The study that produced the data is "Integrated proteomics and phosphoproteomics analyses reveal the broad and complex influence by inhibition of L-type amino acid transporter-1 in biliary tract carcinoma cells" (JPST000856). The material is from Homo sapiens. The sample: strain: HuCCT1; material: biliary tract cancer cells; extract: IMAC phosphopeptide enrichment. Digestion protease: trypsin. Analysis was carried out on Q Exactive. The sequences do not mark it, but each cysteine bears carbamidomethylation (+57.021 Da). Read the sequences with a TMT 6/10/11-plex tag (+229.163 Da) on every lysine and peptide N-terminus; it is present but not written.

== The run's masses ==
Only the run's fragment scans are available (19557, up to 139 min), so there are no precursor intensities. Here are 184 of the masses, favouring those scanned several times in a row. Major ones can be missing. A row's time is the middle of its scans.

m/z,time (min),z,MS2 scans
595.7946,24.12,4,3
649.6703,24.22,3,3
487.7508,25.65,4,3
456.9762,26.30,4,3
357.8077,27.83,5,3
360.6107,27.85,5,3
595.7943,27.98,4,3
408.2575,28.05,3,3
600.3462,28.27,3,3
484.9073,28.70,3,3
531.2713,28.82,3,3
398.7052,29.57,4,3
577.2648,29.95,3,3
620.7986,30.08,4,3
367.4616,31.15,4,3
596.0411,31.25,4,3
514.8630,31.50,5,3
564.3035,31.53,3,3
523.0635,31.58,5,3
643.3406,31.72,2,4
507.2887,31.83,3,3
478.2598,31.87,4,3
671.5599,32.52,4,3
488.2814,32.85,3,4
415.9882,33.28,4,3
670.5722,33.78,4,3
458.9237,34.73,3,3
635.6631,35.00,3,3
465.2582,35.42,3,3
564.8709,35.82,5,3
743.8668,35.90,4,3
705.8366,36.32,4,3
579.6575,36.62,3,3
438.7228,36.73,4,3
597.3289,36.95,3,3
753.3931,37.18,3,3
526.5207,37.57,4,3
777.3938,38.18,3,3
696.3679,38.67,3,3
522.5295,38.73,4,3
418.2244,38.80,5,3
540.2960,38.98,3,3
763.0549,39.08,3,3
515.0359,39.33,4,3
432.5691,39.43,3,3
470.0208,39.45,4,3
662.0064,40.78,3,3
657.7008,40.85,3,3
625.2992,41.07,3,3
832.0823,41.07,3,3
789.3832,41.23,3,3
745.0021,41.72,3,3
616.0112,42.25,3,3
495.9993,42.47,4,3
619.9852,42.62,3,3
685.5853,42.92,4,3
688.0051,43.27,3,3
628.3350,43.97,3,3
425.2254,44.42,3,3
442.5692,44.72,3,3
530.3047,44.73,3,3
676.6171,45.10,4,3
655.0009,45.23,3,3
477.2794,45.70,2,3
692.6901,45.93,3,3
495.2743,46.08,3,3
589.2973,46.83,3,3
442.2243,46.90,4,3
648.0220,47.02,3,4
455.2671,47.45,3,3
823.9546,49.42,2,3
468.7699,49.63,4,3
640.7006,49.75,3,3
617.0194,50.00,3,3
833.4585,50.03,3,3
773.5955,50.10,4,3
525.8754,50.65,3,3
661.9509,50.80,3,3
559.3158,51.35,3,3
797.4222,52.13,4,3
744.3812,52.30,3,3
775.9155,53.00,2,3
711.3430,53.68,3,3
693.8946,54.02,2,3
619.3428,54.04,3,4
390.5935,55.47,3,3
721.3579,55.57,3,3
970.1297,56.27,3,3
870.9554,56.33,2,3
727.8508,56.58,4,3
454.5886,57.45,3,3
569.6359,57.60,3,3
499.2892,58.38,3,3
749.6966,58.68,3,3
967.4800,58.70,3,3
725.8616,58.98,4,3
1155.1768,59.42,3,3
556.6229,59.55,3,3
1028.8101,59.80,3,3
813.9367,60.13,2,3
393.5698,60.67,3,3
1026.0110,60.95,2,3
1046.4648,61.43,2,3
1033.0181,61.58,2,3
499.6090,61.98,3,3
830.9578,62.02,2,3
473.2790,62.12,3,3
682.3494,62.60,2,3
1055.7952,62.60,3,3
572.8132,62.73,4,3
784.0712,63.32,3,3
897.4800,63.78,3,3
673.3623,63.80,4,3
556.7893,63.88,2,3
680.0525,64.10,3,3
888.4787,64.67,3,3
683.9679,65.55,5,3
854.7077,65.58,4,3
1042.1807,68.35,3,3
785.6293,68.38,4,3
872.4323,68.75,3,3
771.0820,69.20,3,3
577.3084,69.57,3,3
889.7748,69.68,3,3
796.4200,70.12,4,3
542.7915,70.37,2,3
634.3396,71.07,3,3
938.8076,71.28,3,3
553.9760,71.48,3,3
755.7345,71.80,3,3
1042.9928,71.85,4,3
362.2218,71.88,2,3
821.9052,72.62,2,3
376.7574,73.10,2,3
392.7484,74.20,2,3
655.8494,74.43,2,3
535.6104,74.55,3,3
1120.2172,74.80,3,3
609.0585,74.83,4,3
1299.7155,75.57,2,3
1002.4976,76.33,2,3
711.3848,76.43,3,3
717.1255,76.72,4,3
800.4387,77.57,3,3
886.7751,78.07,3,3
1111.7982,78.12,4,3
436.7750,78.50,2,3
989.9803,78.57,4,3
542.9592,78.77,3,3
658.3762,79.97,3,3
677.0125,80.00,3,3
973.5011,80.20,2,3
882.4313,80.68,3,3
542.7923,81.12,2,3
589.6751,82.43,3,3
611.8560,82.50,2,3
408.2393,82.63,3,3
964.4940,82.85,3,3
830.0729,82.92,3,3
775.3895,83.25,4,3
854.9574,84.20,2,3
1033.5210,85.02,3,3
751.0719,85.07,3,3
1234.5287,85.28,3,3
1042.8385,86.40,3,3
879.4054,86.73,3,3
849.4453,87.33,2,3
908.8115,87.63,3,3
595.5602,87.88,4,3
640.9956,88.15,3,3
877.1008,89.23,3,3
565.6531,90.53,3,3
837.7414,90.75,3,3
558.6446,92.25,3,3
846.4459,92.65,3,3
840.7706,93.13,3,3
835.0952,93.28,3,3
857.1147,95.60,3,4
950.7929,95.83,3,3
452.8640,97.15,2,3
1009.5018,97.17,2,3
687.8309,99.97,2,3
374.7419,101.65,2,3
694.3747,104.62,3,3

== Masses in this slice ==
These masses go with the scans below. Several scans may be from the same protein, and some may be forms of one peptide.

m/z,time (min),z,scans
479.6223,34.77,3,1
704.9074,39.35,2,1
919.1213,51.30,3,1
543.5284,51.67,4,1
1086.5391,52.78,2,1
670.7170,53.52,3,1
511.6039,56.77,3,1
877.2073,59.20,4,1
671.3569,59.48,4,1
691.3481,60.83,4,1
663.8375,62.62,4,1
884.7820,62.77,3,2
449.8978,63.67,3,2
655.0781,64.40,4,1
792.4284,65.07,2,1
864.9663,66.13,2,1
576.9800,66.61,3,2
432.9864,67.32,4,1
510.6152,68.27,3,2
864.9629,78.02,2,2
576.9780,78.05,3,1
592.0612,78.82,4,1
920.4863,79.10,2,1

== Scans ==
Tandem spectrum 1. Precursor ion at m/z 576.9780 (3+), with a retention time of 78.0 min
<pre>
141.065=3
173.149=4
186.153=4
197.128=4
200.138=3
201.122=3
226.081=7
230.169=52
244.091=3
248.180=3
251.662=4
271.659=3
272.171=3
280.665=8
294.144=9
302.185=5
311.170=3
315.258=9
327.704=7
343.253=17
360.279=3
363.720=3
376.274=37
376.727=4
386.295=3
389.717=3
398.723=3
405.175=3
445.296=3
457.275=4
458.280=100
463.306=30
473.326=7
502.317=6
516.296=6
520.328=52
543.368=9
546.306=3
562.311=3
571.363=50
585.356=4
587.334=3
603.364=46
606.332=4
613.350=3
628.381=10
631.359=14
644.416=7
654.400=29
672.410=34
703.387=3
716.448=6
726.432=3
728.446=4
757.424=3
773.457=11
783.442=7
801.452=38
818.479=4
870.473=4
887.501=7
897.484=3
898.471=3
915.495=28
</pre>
Peptide: LDLTENLT(ph)GSK
Probability correct: 99%
Interpreted peaks:
  226.08 internal-EN-H2O
  230.17 tag ion
  244.09 internal-EN
  251.66 y3-H2O^2
  302.19 y4-H3PO4^2
  315.26 a1
  343.25 b1
  376.27 y1
  445.30 y2-H2O
  458.28 b2
  463.31 y2
  502.32 y3-H2O
  520.33 y3
  543.37 a3
  571.36 b3
  587.33 y9-H3PO4^2
  603.36 y4-H3PO4
  644.42 a4
  654.40 b4-H2O
  672.41 b4
  716.45 y5-H3PO4
  773.46 a5
  783.44 b5-H2O
  801.45 b5
  887.50 a6
  897.48 b6-H2O
  898.47 b6-NH3
  915.50 b6

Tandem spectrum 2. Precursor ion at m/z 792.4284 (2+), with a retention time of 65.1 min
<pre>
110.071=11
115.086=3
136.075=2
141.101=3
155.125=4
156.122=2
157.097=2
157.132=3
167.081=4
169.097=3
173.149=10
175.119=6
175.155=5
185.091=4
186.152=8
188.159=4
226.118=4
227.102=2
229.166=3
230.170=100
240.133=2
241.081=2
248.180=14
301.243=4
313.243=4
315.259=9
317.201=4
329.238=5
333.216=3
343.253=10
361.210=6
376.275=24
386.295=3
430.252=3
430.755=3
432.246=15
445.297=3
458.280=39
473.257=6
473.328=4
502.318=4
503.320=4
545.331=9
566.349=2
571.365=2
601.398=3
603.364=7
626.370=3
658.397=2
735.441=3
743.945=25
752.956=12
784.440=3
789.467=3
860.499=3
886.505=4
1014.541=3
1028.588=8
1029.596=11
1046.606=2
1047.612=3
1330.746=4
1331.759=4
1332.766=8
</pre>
Peptide: LDPAASVTGS(ph)K
Probability correct: 85%
Next best: LDPAASVT(ph)GSK (confidence 10%)
Interpreted peaks (first sequence):
  230.17 tag ion
  240.13 internal-PAA
  315.26 a1
  343.25 b1
  376.28 y1
  430.76 y7-H3PO4^2
  445.30 y2-H3PO4
  458.28 b2
  502.32 y3-H3PO4
  603.36 y4-H3PO4
  626.37 b4
  784.44 b6
  789.47 y6-H3PO4
  860.50 y7-H3PO4
  1028.59 y9-H3PO4

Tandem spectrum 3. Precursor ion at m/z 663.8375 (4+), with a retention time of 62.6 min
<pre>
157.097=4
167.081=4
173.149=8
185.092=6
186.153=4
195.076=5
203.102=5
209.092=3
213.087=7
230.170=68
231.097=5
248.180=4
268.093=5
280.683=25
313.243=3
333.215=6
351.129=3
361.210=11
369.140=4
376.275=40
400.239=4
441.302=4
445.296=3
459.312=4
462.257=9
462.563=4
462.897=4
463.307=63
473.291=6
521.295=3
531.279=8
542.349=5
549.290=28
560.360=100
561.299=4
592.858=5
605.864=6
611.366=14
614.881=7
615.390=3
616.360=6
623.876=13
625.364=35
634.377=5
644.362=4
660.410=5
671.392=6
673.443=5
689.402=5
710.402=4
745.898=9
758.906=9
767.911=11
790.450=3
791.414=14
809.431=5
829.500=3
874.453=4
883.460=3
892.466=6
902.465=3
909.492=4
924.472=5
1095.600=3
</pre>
Peptide: MTSLETKTS(ph)DTETEPSK
Probability correct: 50%
Next best: MTSLETKT(ph)SDTETEPSK (confidence 40%)
Interpreted peaks (first sequence):
  157.10 internal-PS-CO
  167.08 internal-PS-H2O
  185.09 internal-PS
  203.10 internal-ET-CO
  213.09 internal-ET-H2O
  230.17 tag ion
  231.10 internal-ET
  280.68 y3^2
  333.22 a1
  361.21 b1
  376.28 y1
  441.30 internal-TK-H2O
  445.30 y2-H2O
  459.31 internal-TK
  462.26 b2
  463.31 y2
  521.30 a3
  531.28 b3-H2O
  542.35 y3-H2O
  549.29 b3
  560.36 y3
  616.36 b7-H2O^2
  625.36 b7^2
  644.36 b4-H2O
  671.39 y4-H2O
  689.40 y4
  710.40 b9-H3PO4^2
  767.91 b10-H3PO4^2
  790.45 y5
  791.41 b5
  874.45 b6-H2O
  892.47 b6
  902.47 y6-NH3

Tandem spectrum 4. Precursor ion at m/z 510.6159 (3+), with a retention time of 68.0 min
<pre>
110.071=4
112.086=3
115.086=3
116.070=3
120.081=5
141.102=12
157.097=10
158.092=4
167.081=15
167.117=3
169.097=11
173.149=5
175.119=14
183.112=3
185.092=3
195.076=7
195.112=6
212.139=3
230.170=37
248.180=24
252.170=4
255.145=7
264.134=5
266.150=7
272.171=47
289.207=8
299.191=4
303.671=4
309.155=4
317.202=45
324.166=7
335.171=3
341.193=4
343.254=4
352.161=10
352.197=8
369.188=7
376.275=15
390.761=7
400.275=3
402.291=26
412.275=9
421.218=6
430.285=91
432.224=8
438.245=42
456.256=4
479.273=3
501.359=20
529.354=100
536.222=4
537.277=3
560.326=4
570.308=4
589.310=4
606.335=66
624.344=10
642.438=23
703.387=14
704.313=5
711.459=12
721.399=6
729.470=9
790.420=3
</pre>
Peptide: SLVISPPAPS(ph)PR
Probability correct: 99%
Interpreted peaks:
  112.09 immonium R-NH3
  141.10 internal-PA-CO
  157.10 internal-SP-CO
  158.09 y1-NH3
  167.08 internal-SP-H2O
  167.12 internal-PP-CO
  169.10 internal-PA
  175.12 y1
  185.09 internal-SP
  195.11 internal-PP
  230.17 tag ion
  255.15 y2-NH3
  266.15 internal-PPA
  272.17 y2
  289.21 a1
  303.67 y6-H3PO4^2
  317.20 b1
  341.19 y3-H3PO4
  352.20 y7-H3PO4^2
  402.29 a2
  412.28 b2-H2O
  430.29 b2
  438.25 y4-H3PO4
  501.36 a3
  529.35 b3
  536.22 y4
  606.34 y6-H3PO4
  642.44 b4
  703.39 y7-H3PO4
  704.31 y6
  711.46 b5-H2O
  729.47 b5
  790.42 y8-H3PO4

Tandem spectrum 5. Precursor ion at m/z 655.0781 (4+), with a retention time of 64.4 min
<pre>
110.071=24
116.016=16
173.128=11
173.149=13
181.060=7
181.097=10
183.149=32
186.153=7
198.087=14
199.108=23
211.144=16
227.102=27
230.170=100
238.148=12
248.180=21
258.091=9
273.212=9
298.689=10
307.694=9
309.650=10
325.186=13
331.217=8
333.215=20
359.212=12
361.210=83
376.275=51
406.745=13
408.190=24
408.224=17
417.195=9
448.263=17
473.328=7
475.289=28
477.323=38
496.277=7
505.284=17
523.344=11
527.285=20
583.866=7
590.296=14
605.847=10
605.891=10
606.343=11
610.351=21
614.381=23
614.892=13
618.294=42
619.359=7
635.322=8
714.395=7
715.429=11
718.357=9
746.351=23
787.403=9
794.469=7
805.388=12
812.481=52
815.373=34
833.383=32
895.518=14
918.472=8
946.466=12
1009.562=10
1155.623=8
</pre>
Peptide: MPCQSLQPEPINT(ph)PTHTK
Probability correct: 99%
Interpreted peaks:
  110.07 immonium H
  181.10 internal-PT-H2O
  183.15 internal-PI-CO
  199.11 internal-PT
  211.14 internal-PI
  227.10 internal-PE
  230.17 tag ion
  258.09 internal-PC
  298.69 y3-H2O^2
  307.69 y3^2
  325.19 internal-PIN
  333.22 a1
  361.21 b1
  376.28 y1
  406.75 y5^2
  448.26 y6-H3PO4^2
  477.32 y2
  505.28 y7-H3PO4^2
  590.30 a3
  610.35 y9-H3PO4^2
  614.38 y3
  618.29 b3
  715.43 y4
  718.36 a4
  746.35 b4
  794.47 y5-H2O
  805.39 a5
  812.48 y5
  815.37 b5-H2O
  833.38 b5
  895.52 y6-H3PO4
  918.47 a6
  946.47 b6
  1009.56 y7-H3PO4

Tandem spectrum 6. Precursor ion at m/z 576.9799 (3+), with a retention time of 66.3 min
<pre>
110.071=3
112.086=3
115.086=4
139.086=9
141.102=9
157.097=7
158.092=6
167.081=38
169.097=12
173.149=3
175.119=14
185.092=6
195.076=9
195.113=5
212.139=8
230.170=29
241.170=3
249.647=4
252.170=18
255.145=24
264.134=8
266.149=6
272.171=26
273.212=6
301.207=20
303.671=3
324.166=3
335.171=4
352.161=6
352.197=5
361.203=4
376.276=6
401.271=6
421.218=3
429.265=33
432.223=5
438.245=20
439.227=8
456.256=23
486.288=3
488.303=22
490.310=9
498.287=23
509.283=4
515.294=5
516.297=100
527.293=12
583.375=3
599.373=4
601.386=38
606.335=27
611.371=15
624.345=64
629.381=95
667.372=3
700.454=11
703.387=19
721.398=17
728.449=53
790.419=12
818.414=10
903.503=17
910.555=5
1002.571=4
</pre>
Compared with scan 4, the neutral mass is about 199.09 Da heavier. The peaks in common include scan 4's y1 and y2. Moved by the same mass: that scan's b1 to 516.30 (b3 here), b2 to 629.38 (b4 here), b3 to 728.45 (b5 here).
Peptide: AQSLVIS(ph)PPAPSPR
Probability correct: 99%
Interpreted peaks:
  112.09 immonium R-NH3
  141.10 internal-PA-CO
  157.10 internal-PS-CO
  158.09 y1-NH3
  167.08 internal-PS-H2O
  169.10 internal-PA
  175.12 y1
  185.09 internal-PS
  195.11 internal-PP
  230.17 tag ion
  255.15 y2-NH3
  266.15 internal-PPA
  272.17 y2
  273.21 a1
  301.21 b1
  303.67 y6-H2O^2
  352.20 y7-H2O^2
  361.20 y7^2
  401.27 a2
  429.27 b2
  438.25 y4-H2O
  439.23 y4-NH3
  456.26 y4
  488.30 a3
  498.29 b3-H2O
  509.28 y5-H2O
  516.30 b3
  527.29 y5
  601.39 a4
  606.34 y6-H2O
  611.37 b4-H2O
  624.35 y6
  629.38 b4
  700.45 a5
  703.39 y7-H2O
  721.40 y7
  728.45 b5
  790.42 y8-H3PO4
  903.50 y9-H3PO4
  910.56 b7-H3PO4
  1002.57 y10-H3PO4

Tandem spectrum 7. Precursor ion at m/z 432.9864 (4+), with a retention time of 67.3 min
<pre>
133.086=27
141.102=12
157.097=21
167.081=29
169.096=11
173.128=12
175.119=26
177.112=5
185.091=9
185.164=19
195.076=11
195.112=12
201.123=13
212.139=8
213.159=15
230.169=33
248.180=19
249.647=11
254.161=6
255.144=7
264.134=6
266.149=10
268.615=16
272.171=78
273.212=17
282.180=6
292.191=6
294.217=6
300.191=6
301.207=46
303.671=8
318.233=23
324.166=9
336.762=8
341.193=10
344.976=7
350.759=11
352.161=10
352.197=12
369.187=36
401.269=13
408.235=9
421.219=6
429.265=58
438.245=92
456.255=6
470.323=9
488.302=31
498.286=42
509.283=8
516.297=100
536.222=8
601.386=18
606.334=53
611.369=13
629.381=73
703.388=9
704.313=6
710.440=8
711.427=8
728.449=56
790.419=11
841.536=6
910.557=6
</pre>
Same neutral mass as scan 6, in a different charge state. A modification may sit on another residue here, which would move the fragments between the two sites. Shared peaks include scan 6's b1, b2, b3, b4, b5, y1 and y2.
Peptide: AQSLVISPPAPS(ph)PR
Probability correct: 99%
Interpreted peaks:
  141.10 internal-PA-CO
  157.10 internal-SP-CO
  167.08 internal-SP-H2O
  169.10 internal-PA
  173.13 internal-SL-CO
  175.12 y1
  185.09 internal-SP
  185.16 internal-LV-CO
  195.11 internal-PP
  201.12 internal-SL
  213.16 internal-LV
  230.17 tag ion
  254.16 y2-H2O
  255.14 y2-NH3
  266.15 internal-PPA
  268.62 y4^2
  272.17 y2
  273.21 a1
  282.18 internal-SLV-H2O
  300.19 internal-SLV
  301.21 b1
  303.67 y6-H3PO4^2
  341.19 y3-H3PO4
  352.20 y7-H3PO4^2
  401.27 a2
  429.27 b2
  438.25 y4-H3PO4
  488.30 a3
  498.29 b3-H2O
  509.28 y5-H3PO4
  516.30 b3
  536.22 y4
  601.39 a4
  606.33 y6-H3PO4
  611.37 b4-H2O
  629.38 b4
  703.39 y7-H3PO4
  704.31 y6
  710.44 b5-H2O
  711.43 b5-NH3
  728.45 b5
  790.42 y8-H3PO4
  841.54 b6
  910.56 b7-H2O

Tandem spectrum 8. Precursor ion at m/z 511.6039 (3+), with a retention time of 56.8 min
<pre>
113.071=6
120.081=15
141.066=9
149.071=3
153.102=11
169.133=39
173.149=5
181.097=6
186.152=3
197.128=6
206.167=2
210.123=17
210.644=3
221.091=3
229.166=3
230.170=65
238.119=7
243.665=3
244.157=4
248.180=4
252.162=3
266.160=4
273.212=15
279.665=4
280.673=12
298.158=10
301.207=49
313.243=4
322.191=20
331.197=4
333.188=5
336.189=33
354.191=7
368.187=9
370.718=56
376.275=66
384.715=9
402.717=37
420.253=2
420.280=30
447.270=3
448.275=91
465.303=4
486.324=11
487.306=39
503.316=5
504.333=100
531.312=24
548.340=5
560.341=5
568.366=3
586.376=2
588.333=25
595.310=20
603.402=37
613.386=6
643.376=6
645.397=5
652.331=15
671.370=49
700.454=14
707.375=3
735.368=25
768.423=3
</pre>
Peptide: AFM(ox)GT(ph)PVQK
Probability correct: 99%
Interpreted peaks:
  120.08 immonium F
  169.13 internal-PV-CO
  197.13 internal-PV
  230.17 tag ion
  244.16 y2-NH3^2
  273.21 a1
  301.21 b1
  376.28 y1
  420.28 a2
  448.28 b2
  486.32 y2-H2O
  487.31 y2-NH3
  504.33 y2
  531.31 b3-CH4SO
  586.38 y3-NH3
  588.33 b4-CH4SO
  595.31 b3
  603.40 y3
  652.33 b4
  700.45 y4
  735.37 b5-H3PO4

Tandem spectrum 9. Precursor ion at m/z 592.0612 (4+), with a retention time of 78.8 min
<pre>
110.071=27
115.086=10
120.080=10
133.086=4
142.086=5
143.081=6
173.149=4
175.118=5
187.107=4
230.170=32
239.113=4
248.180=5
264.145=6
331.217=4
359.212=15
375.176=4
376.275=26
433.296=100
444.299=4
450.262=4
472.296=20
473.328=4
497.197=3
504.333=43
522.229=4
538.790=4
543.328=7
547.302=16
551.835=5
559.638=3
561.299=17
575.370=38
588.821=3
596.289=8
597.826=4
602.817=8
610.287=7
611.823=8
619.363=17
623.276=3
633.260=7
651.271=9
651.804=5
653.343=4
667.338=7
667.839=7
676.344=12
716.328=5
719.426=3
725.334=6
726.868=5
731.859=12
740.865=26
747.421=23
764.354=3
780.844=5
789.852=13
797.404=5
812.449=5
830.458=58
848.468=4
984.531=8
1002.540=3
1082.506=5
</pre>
Peptide: ELFQT(ph)PGHTEELVAAGK
Probability correct: 90%
Next best: ELFQTPGHT(ph)EELVAAGK (confidence 5%)
Interpreted peaks (first sequence):
  110.07 immonium H
  115.09 internal-AA-CO
  120.08 immonium F
  143.08 internal-AA
  230.17 tag ion
  239.11 internal-HT
  331.22 a1
  359.21 b1
  376.28 y1
  433.30 y2
  444.30 a2
  472.30 b2
  497.20 internal-HTEE
  504.33 y3
  522.23 internal-PGHTE
  561.30 b8-H3PO4^2
  575.37 y4
  610.29 b8^2
  611.82 b9-H3PO4^2
  619.36 b3
  651.27 internal-PGHTEE
  651.80 b9-H2O^2
  676.34 b10-H3PO4^2
  716.33 b10-H2O^2
  719.43 a4
  725.33 b10^2
  740.87 b11-H3PO4^2
  747.42 b4
  780.84 b11-H2O^2
  789.85 b11^2
  797.40 b12-H3PO4^2
  830.46 b5-H3PO4
  984.53 b7-H3PO4
  1082.51 b7

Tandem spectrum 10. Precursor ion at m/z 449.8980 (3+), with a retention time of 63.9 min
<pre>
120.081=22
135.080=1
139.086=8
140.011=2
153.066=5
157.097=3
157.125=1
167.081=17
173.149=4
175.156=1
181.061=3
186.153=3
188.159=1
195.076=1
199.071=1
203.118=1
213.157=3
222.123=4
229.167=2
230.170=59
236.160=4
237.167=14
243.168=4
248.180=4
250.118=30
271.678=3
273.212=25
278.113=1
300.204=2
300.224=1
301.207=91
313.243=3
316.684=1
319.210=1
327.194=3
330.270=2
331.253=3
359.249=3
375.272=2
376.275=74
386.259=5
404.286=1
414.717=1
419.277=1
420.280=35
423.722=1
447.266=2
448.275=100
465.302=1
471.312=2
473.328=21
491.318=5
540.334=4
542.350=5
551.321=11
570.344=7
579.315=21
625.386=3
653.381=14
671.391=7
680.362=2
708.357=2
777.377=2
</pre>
Peptide: AFMES(ph)PK
Probability correct: 99%
Interpreted peaks:
  120.08 immonium F
  230.17 tag ion
  237.17 y2^2
  271.68 y3-H3PO4^2
  273.21 a1
  301.21 b1
  359.25 y1-NH3
  376.28 y1
  420.28 a2
  448.28 b2
  473.33 y2
  542.35 y3-H3PO4
  551.32 a3
  579.32 b3
  671.39 y4-H3PO4
  680.36 a4
  708.36 b4
  777.38 b5-H3PO4

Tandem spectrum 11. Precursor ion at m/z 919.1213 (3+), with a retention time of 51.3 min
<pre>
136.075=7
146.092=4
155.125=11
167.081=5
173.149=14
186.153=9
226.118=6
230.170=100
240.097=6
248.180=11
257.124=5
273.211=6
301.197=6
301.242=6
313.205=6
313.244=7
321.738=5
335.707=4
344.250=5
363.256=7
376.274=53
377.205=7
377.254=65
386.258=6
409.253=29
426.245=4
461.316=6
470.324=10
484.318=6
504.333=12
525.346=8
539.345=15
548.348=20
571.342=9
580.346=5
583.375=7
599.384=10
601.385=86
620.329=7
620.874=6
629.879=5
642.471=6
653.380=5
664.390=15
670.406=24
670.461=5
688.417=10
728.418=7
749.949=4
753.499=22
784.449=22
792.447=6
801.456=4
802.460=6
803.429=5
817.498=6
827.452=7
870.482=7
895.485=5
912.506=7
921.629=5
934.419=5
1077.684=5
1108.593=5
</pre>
Peptide: M(ox)KT(ph)PVQYSQQQNS(ph)PQK
Probability correct: 90%
Interpreted peaks:
  136.08 immonium Y
  230.17 tag ion
  301.20 y3^2
  335.71 y4-H3PO4^2
  376.27 y1
  377.21 b1
  409.25 b3-H3PO4^2
  504.33 y2
  571.34 b6-H3PO4^2
  583.38 y3-H2O
  601.39 y3
  620.33 b6^2
  670.41 y4-H3PO4
  670.46 b2-CH4SO
  784.45 y5-H3PO4
  817.50 b3-H3PO4
  912.51 y6-H3PO4

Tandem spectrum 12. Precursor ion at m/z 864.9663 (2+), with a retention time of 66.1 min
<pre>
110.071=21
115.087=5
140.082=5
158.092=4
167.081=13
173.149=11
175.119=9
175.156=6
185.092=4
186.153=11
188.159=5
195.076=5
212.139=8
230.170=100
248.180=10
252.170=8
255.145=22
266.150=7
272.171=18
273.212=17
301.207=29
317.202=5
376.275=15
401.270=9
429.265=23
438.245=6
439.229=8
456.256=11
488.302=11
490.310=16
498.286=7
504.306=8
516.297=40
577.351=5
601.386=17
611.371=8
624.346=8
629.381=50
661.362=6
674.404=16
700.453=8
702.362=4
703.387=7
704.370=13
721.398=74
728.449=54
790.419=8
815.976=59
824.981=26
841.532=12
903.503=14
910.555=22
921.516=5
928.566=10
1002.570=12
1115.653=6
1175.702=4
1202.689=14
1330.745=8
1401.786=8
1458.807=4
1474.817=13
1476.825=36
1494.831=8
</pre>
Same neutral mass as scan 6, in a different charge state and at about the same time. Shared peaks include scan 6's b3, b4, b5, y1, y2, y4, y6 and y7.
Peptide: AQSLVIS(ph)PPAPSPR
Probability correct: 99%
Interpreted peaks:
  158.09 y1-NH3
  167.08 internal-PS-H2O
  175.12 y1
  185.09 internal-PS
  230.17 tag ion
  255.15 y2-NH3
  266.15 internal-PPA
  272.17 y2
  273.21 a1
  301.21 b1
  401.27 a2
  429.27 b2
  438.25 y4-H2O
  439.23 y4-NH3
  456.26 y4
  488.30 a3
  498.29 b3-H2O
  516.30 b3
  601.39 a4
  611.37 b4-H2O
  624.35 y6
  629.38 b4
  700.45 a5
  703.39 y7-H2O
  704.37 y7-NH3
  721.40 y7
  728.45 b5
  790.42 y8-H3PO4
  815.98 p-H3PO4^2
  841.53 b6
  903.50 y9-H3PO4
  910.56 b7-H3PO4
  1002.57 y10-H3PO4
  1115.65 y11-H3PO4
  1175.70 b10-H3PO4
  1202.69 y12-H3PO4
  1330.75 y13-H3PO4

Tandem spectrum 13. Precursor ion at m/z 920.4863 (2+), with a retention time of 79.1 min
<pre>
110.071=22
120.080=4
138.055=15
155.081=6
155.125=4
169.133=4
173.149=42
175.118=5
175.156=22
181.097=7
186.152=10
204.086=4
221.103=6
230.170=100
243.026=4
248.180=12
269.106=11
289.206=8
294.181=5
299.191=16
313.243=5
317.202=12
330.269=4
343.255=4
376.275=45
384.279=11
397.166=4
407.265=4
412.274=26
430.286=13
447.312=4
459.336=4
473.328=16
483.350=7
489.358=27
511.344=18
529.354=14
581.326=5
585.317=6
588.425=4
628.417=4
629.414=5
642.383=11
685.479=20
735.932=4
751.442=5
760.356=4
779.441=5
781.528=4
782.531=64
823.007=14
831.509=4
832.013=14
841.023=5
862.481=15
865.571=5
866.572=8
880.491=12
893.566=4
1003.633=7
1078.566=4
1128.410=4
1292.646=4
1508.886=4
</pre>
Peptide: S(ph)LVMHT(ph)PPVLK
Probability correct: 99%
Interpreted peaks:
  110.07 immonium H
  230.17 tag ion
  294.18 internal-PPV
  376.28 y1
  397.17 b1
  407.27 internal-PPVL
  412.27 b2-H3PO4
  489.36 y2
  511.34 b3-H3PO4
  581.33 a3
  588.43 y3
  642.38 b4-H3PO4
  685.48 y4
  779.44 b5-H3PO4
  782.53 y5
  865.57 y6-H3PO4

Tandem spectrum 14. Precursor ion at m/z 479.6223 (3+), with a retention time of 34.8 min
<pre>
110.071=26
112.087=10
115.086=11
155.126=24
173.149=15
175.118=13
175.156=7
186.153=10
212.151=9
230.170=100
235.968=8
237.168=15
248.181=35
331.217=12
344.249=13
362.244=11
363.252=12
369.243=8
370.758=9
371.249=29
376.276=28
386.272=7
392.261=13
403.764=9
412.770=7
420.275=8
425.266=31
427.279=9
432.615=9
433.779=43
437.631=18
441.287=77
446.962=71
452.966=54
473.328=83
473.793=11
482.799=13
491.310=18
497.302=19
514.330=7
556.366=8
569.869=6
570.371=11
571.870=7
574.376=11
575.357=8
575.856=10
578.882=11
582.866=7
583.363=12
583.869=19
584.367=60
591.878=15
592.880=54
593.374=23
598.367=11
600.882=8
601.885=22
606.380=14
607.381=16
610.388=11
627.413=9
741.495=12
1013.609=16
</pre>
Peptide: RQLRT(ph)PK
Probability correct: 99%
Interpreted peaks:
  112.09 immonium R-NH3
  230.17 tag ion
  237.17 y2^2
  376.28 y1
  386.27 b1
  392.26 b4^2
  433.78 b5-H3PO4^2
  446.96 p-H3PO4^3
  473.33 y2
  497.30 b2-NH3
  514.33 b2
  556.37 y3-H3PO4
  610.39 b3-NH3
  627.41 b3

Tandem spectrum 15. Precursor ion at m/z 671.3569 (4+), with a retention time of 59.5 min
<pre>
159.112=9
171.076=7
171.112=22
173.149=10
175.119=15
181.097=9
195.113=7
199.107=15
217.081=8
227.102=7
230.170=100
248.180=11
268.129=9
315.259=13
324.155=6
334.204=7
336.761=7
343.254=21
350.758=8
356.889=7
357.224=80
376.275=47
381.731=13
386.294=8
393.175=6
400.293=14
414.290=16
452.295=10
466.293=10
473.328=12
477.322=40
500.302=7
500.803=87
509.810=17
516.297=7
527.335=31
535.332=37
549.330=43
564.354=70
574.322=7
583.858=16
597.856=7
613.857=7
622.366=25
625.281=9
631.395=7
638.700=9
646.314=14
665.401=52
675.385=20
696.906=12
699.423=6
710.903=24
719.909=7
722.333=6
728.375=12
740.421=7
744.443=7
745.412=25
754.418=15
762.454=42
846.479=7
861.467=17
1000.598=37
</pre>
Peptide: IACKS(ph)PPPESVDTPTSTK
Probability correct: 99%
Interpreted peaks:
  171.11 internal-TP-CO
  181.10 internal-TP-H2O
  195.11 internal-PP
  199.11 internal-TP
  217.08 internal-ES
  227.10 internal-PE
  230.17 tag ion
  315.26 a1
  324.16 internal-PPE
  343.25 b1
  376.28 y1
  381.73 y5^2
  386.29 a2
  414.29 b2
  466.29 b4^2
  477.32 y2
  500.80 b5-H3PO4^2
  549.33 b6-H3PO4^2
  564.35 y3
  574.32 b3
  597.86 b7-H3PO4^2
  625.28 internal-PPESVD
  665.40 y4
  710.90 b9-H3PO4^2
  744.44 y5-H2O
  754.42 b10-H3PO4^2
  762.45 y5
  846.48 y6-NH3
  861.47 b12-H3PO4^2
  1000.60 b5-H3PO4

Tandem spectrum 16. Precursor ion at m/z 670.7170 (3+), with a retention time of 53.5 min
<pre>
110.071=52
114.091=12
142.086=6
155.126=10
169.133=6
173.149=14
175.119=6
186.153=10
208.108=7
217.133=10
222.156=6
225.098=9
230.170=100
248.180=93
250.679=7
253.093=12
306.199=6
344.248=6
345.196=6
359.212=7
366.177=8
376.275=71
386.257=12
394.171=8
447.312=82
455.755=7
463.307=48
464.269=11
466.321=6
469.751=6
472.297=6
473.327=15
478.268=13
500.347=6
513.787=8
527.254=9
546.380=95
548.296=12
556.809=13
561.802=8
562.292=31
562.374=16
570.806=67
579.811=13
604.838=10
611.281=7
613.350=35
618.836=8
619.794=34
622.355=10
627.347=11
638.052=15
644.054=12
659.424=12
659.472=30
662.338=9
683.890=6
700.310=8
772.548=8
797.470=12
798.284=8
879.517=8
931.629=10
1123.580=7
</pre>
Peptide: RRS(ph)GASEANLIVAK
Probability correct: 95%
Interpreted peaks:
  230.17 tag ion
  306.20 b3-H3PO4^2
  376.28 y1
  447.31 y2
  478.27 b7-H3PO4^2
  513.79 b8-H3PO4^2
  527.25 b7^2
  546.38 y3
  570.81 b9-H3PO4^2
  611.28 b9-NH3^2
  619.79 b9^2
  627.35 b10-H3PO4^2
  638.05 p-H3PO4^3
  683.89 b11-H3PO4^2
  772.55 y5

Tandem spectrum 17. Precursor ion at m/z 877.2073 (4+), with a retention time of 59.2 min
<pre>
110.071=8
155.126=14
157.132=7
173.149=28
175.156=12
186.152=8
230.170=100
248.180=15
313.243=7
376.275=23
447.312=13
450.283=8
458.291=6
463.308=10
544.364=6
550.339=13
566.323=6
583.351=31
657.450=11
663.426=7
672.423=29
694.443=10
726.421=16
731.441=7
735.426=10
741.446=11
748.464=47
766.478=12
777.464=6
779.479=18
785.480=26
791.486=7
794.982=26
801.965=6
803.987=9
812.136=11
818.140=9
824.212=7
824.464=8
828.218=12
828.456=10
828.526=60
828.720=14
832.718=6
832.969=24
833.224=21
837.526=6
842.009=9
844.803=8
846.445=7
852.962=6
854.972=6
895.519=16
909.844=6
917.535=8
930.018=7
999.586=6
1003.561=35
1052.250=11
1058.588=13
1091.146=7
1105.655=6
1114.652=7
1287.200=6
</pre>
Peptide: NRT(ph)PAKVEDAADS(ph)ATKPENLSSK
Probability correct: 70%
Next best: NRT(ph)PAKVEDAADSAT(ph)KPENLSSK (confidence 25%)
Interpreted peaks (first sequence):
  230.17 tag ion
  376.28 y1
  463.31 y2
  550.34 y3
  583.35 b3-H3PO4
  663.43 y4
  726.42 b9-H3PO4^2
  731.44 y9^2
  777.46 y5
  846.45 b11^2
  854.97 b12-H3PO4^2
  930.02 y14-H3PO4^2
  1003.56 y7

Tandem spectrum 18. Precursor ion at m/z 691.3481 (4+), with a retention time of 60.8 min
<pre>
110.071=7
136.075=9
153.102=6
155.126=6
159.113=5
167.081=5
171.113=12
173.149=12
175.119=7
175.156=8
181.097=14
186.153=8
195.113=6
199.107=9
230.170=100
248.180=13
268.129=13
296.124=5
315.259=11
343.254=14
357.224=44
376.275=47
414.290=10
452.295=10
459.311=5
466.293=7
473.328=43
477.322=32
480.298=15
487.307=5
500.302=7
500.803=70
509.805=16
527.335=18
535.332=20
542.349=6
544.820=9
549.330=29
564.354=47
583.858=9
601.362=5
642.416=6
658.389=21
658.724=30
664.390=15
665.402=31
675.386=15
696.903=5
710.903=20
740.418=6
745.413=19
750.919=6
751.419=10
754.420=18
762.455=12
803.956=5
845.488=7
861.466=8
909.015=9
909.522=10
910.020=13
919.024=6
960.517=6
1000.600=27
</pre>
Compared with scan 15, this peptide measures about 79.96 Da heavier. The peaks in common include that scan's b1, b2, b4^2, y1, y2, y3, y4 and y5.
Peptide: IACKS(ph)PPPESVDT(ph)PTSTK
Probability correct: 99%
Interpreted peaks:
  230.17 tag ion
  315.26 a1
  343.25 b1
  376.28 y1
  414.29 b2
  459.31 y2-H2O
  466.29 b4^2
  477.32 y2
  500.80 b5-H3PO4^2
  549.33 b6-H3PO4^2
  564.35 y3
  665.40 y4
  710.90 b9-H3PO4^2
  754.42 b10-H3PO4^2
  762.46 y5
  803.96 b11-H3PO4^2
  845.49 y6-H3PO4
  861.47 b12-H3PO4^2
  960.52 y7-H3PO4
  1000.60 b5-H3PO4

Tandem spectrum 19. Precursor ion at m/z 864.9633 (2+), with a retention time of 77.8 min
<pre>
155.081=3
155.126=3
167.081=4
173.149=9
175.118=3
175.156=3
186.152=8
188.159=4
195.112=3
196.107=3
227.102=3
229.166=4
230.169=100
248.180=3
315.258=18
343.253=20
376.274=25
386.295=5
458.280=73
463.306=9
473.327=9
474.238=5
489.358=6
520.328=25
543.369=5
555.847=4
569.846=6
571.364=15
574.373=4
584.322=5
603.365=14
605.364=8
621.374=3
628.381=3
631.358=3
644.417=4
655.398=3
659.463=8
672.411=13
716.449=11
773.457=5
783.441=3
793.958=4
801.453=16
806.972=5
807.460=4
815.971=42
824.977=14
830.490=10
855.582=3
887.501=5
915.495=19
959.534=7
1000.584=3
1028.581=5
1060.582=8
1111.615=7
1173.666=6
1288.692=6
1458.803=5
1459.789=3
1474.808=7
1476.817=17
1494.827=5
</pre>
Same neutral mass as scan 1, at another charge and at about the same time. Recurring here: that scan's b2, b3, b4, b5, b6, y1, y2 and y3.
Peptide: LDLTENLT(ph)GSK
Probability correct: 99%
Interpreted peaks:
  230.17 tag ion
  315.26 a1
  343.25 b1
  376.27 y1
  458.28 b2
  463.31 y2
  520.33 y3
  543.37 a3
  571.36 b3
  603.37 y4-H3PO4
  644.42 a4
  672.41 b4
  716.45 y5-H3PO4
  773.46 a5
  783.44 b5-H2O
  801.45 b5
  815.97 p-H3PO4^2
  830.49 y6-H3PO4
  887.50 a6
  915.50 b6
  959.53 y7-H3PO4
  1000.58 a7
  1028.58 b7
  1060.58 y8-H3PO4
  1111.62 b8-H3PO4
  1173.67 y9-H3PO4
  1288.69 y10-H3PO4

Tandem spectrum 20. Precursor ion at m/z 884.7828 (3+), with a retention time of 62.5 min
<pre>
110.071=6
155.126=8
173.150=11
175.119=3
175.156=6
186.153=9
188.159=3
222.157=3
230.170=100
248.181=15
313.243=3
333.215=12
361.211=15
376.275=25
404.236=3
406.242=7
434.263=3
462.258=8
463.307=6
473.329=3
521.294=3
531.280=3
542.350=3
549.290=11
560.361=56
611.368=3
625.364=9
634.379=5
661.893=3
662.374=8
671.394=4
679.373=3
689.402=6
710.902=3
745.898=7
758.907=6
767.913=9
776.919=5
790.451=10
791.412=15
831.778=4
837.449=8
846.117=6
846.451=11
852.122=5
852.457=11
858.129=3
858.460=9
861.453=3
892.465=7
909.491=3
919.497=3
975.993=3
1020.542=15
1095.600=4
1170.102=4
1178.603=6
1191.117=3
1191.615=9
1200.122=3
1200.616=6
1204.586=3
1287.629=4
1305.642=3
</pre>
Peptide: MTSLETKTS(ph)DTETEPSK
Probability correct: 70%
Next best: MTSLETKT(ph)SDTETEPSK (confidence 25%)
Interpreted peaks (first sequence):
  230.17 tag ion
  333.22 a1
  361.21 b1
  376.28 y1
  434.26 a2
  462.26 b2
  463.31 y2
  521.29 a3
  531.28 b3-H2O
  542.35 y3-H2O
  549.29 b3
  560.36 y3
  625.36 b7^2
  634.38 a4
  662.37 b4
  671.39 y4-H2O
  689.40 y4
  767.91 b10-H3PO4^2
  790.45 y5
  791.41 b5
  852.12 p-H3PO4^3
  852.46 p-H3PO4^3+i
  892.47 b6
  919.50 y6
  1020.54 y7
  1204.59 y9-H3PO4
  1305.64 y10-H3PO4

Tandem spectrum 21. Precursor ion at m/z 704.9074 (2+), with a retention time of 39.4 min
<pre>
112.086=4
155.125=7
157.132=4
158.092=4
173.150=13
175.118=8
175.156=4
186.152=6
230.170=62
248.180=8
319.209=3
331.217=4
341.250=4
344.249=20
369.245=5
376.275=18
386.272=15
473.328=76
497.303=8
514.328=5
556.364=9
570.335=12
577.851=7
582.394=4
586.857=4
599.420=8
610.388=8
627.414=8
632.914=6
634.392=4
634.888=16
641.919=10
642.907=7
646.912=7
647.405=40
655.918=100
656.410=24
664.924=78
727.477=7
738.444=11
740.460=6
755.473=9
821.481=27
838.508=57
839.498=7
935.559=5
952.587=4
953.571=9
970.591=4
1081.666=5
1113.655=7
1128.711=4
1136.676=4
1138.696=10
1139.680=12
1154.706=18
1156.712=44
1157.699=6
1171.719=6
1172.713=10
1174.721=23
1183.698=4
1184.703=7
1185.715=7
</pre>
Peptide: RQLQT(ph)PK
Probability correct: 99%
Interpreted peaks:
  112.09 immonium R-NH3
  230.17 tag ion
  376.28 y1
  386.27 b1
  473.33 y2
  497.30 b2-NH3
  514.33 b2
  556.36 y3-H3PO4
  599.42 a3
  610.39 b3-NH3
  627.41 b3
  655.92 p-H3PO4^2
  727.48 a4
  738.44 b4-NH3
  755.47 b4
  838.51 b5-H3PO4
  935.56 b6-H3PO4

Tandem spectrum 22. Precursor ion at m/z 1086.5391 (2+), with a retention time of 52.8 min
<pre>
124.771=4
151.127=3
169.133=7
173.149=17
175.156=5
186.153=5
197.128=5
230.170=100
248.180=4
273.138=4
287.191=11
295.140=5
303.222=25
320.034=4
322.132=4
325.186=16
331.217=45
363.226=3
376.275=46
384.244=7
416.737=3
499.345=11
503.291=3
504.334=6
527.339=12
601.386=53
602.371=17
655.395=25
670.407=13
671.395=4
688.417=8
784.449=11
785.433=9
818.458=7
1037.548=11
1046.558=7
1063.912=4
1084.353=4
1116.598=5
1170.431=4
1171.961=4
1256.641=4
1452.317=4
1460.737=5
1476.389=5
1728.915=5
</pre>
Peptide: TPVQYS(ph)QQQ(deam)NSPQK
Probability correct: 25%
Next best: TPVQYS(ph)QQQN(deam)SPQK (confidence 20%); TPVQYS(ph)QQ(deam)QNSPQK (confidence 20%); TPVQYS(ph)Q(deam)QQNSPQK (confidence 15%)
Interpreted peaks (first sequence):
  169.13 internal-PV-CO
  197.13 internal-PV
  230.17 tag ion
  303.22 a1
  325.19 internal-PVQ
  331.22 b1
  376.28 y1
  499.35 a3
  504.33 y2
  527.34 b3
  601.39 y3
  655.40 b4
  670.41 y4-H2O
  671.40 y4-NH3
  688.42 y4
  784.45 y5-H2O
  785.43 y5-NH3
  818.46 b5
  1037.55 p-H3PO4^2
  1256.64 y9-H3PO4

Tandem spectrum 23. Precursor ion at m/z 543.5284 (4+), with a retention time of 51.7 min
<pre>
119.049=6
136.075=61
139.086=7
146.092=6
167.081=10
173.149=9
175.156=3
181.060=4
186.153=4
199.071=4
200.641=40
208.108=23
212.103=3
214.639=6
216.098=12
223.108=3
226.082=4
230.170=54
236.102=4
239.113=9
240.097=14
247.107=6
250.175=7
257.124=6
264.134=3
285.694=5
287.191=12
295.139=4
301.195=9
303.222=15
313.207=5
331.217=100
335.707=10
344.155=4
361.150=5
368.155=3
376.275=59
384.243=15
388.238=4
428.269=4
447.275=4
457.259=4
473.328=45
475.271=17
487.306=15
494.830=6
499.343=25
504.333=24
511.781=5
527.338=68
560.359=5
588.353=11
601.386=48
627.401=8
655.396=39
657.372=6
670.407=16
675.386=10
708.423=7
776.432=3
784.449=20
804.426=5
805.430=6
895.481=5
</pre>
Compared with scan 11, this peptide measures about 584.26 Da lighter. Shared peaks include that scan's y1, y2, y3 and y3^2.
Peptide: TPVQYSQQQNS(ph)PQK
Probability correct: 99%
Interpreted peaks:
  136.08 immonium Y
  216.10 internal-SQ
  230.17 tag ion
  257.12 internal-QQ
  301.20 y3^2
  303.22 a1
  331.22 b1
  335.71 y4-H3PO4^2
  344.16 internal-SQQ
  376.28 y1
  428.27 b2
  487.31 y2-NH3
  499.34 a3
  504.33 y2
  527.34 b3
  601.39 y3
  627.40 a4
  655.40 b4
  670.41 y4-H3PO4
  784.45 y5-H3PO4

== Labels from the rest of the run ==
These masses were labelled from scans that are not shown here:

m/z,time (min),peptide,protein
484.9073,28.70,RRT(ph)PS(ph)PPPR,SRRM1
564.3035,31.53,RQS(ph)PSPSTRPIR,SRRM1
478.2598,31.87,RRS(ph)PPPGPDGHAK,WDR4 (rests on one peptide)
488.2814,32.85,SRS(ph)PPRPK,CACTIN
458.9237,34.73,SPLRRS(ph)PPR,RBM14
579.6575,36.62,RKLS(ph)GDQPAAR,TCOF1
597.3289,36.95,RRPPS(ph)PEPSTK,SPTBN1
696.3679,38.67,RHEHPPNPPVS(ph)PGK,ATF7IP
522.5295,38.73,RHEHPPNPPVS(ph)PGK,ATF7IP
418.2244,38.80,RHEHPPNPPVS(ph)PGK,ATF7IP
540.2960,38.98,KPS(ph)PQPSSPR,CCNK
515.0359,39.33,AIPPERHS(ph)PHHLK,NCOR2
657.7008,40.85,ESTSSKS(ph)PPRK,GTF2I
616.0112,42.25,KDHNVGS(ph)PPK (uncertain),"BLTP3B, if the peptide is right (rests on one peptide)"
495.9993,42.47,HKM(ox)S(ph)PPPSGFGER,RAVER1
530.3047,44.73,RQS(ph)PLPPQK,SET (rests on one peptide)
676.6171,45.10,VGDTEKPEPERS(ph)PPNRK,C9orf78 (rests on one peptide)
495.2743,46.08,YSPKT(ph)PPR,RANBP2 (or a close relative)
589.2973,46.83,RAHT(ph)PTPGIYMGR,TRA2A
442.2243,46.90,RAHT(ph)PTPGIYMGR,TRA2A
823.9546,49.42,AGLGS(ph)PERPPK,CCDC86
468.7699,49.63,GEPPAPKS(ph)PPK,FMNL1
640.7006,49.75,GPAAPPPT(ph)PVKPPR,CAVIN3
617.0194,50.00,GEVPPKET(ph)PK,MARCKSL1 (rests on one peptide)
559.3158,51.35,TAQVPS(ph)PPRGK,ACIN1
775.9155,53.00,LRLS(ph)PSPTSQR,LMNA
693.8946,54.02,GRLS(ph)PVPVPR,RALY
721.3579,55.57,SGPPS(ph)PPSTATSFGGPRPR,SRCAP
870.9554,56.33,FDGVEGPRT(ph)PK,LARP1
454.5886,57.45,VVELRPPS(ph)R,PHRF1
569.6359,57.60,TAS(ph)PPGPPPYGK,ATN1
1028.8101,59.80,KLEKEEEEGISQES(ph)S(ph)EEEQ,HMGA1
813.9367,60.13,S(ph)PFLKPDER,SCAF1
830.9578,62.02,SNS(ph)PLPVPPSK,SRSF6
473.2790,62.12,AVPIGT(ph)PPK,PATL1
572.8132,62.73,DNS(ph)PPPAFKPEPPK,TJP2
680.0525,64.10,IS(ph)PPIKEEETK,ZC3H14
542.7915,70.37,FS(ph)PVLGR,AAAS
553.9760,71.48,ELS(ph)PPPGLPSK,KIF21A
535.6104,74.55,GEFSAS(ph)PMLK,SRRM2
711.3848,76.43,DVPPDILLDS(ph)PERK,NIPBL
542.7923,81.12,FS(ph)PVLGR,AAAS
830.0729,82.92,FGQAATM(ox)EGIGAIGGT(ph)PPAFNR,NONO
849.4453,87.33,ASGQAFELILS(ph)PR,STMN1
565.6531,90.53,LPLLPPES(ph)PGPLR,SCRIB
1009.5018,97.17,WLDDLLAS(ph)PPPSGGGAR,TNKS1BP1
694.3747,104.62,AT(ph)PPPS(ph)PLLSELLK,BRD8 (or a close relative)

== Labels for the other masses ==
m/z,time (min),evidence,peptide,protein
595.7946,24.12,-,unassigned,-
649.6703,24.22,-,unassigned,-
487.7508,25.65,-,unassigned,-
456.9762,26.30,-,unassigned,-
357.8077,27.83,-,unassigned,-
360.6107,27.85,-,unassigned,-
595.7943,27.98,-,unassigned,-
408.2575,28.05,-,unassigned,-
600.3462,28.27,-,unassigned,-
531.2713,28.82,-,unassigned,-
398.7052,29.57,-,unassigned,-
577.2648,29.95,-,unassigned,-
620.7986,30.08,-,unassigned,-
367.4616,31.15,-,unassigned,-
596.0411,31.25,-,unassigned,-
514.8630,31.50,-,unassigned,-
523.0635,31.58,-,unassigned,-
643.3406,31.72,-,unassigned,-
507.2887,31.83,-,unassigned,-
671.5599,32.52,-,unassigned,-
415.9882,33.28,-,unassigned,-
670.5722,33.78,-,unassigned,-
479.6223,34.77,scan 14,RQLRT(ph)PK,MKI67
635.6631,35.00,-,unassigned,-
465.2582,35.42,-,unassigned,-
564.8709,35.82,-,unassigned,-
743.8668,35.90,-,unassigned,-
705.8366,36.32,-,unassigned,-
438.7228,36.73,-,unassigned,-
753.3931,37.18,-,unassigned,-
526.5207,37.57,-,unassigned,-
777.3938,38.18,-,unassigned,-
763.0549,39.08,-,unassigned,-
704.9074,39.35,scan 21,RQLQT(ph)PK,MKI67
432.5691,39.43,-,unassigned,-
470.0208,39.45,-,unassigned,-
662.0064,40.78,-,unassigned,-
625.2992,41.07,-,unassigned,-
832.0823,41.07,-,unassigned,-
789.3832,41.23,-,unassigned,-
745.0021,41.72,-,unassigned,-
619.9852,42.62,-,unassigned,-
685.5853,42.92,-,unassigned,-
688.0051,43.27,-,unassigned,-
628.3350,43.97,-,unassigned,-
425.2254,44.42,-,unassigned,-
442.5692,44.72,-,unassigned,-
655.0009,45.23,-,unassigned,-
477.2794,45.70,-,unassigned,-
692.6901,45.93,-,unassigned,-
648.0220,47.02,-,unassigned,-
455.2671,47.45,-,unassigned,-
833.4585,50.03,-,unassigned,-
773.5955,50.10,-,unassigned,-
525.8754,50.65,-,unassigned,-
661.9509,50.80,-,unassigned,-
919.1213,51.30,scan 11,M(ox)KT(ph)PVQYSQQQNS(ph)PQK,MKI67
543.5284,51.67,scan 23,TPVQYSQQQNS(ph)PQK,MKI67
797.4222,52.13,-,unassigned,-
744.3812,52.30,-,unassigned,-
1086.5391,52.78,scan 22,TPVQYS(ph)QQQ(deam)NSPQK (uncertain),MKI67
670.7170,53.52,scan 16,RRS(ph)GASEANLIVAK,MKI67
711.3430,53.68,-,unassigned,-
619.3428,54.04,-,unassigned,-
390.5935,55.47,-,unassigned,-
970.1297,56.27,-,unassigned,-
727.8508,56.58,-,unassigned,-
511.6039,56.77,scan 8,AFM(ox)GT(ph)PVQK,MKI67
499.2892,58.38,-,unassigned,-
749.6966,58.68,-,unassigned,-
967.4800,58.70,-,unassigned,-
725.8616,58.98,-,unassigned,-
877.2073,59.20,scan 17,NRT(ph)PAKVEDAADS(ph)ATKPENLSSK (site uncertain),MKI67
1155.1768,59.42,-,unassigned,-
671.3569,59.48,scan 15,IACKS(ph)PPPESVDTPTSTK,MKI67
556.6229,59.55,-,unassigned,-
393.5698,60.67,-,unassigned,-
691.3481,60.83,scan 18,IACKS(ph)PPPESVDT(ph)PTSTK,MKI67
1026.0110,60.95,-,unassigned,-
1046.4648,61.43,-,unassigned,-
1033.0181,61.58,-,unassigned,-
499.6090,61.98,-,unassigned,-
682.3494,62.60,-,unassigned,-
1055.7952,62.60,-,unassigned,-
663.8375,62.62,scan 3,MTSLETKTS(ph)DTETEPSK (site uncertain),MKI67
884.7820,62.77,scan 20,MTSLETKTS(ph)DTETEPSK (site uncertain),MKI67
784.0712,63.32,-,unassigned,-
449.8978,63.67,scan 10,AFMES(ph)PK,MKI67
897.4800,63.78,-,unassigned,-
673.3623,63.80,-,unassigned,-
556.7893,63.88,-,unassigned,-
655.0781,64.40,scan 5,MPCQSLQPEPINT(ph)PTHTK,MKI67
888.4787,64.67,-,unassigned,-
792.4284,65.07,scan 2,LDPAASVTGS(ph)K (site uncertain),MKI67
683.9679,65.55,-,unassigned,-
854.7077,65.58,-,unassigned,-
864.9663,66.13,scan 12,AQSLVIS(ph)PPAPSPR,MKI67
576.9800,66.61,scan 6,AQSLVIS(ph)PPAPSPR,MKI67
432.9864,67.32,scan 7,AQSLVISPPAPS(ph)PR,MKI67
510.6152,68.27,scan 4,SLVISPPAPS(ph)PR,MKI67
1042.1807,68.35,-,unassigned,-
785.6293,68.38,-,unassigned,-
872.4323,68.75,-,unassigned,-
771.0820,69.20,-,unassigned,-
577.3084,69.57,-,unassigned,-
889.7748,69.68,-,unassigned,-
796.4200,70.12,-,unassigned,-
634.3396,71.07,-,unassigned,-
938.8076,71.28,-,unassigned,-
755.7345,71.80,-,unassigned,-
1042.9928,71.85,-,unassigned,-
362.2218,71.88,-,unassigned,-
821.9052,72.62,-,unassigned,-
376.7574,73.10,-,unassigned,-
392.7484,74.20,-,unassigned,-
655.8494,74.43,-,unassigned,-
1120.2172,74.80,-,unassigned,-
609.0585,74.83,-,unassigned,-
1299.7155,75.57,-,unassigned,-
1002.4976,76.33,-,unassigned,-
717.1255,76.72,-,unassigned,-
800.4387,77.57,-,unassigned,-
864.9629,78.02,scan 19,LDLTENLT(ph)GSK,MKI67
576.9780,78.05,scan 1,LDLTENLT(ph)GSK,MKI67
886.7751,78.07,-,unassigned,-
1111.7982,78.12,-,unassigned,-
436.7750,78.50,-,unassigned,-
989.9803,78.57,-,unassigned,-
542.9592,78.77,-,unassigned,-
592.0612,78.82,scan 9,ELFQT(ph)PGHTEELVAAGK (site uncertain),MKI67
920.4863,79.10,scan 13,S(ph)LVMHT(ph)PPVLK,MKI67
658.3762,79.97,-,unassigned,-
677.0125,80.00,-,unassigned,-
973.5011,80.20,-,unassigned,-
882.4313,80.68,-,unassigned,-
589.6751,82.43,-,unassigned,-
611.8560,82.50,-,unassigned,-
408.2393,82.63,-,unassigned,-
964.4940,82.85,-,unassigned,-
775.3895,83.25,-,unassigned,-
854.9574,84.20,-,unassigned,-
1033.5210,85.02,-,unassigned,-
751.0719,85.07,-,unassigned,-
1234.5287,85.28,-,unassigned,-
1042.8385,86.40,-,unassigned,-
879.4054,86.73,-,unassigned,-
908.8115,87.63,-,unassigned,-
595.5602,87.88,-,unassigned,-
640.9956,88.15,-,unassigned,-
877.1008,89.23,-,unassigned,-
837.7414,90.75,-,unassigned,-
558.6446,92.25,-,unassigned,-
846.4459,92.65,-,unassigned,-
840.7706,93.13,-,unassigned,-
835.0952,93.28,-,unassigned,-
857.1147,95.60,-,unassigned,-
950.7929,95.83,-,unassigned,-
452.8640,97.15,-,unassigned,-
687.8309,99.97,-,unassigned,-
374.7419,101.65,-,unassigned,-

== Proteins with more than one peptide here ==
- Scans 1, 2, 3, 4, 5, 6, 7, 8, 9, 10, 11, 12, 13, 14, 15, 16, 17, 18, 19, 20, 21, 22 and 23: 17 peptides of Proliferation marker protein Ki-67 (MKI67, P46013). These scans cover residues 345-360, 399-421, 538-548, 573-586, 646-659, 851-867, 1005-1022, 1127-1144, 1189-1197, 1209-1215, 1229-1245, 1320-1330, 1442-1452, 1675-1681 and 1695-1701 of its 3256 residues.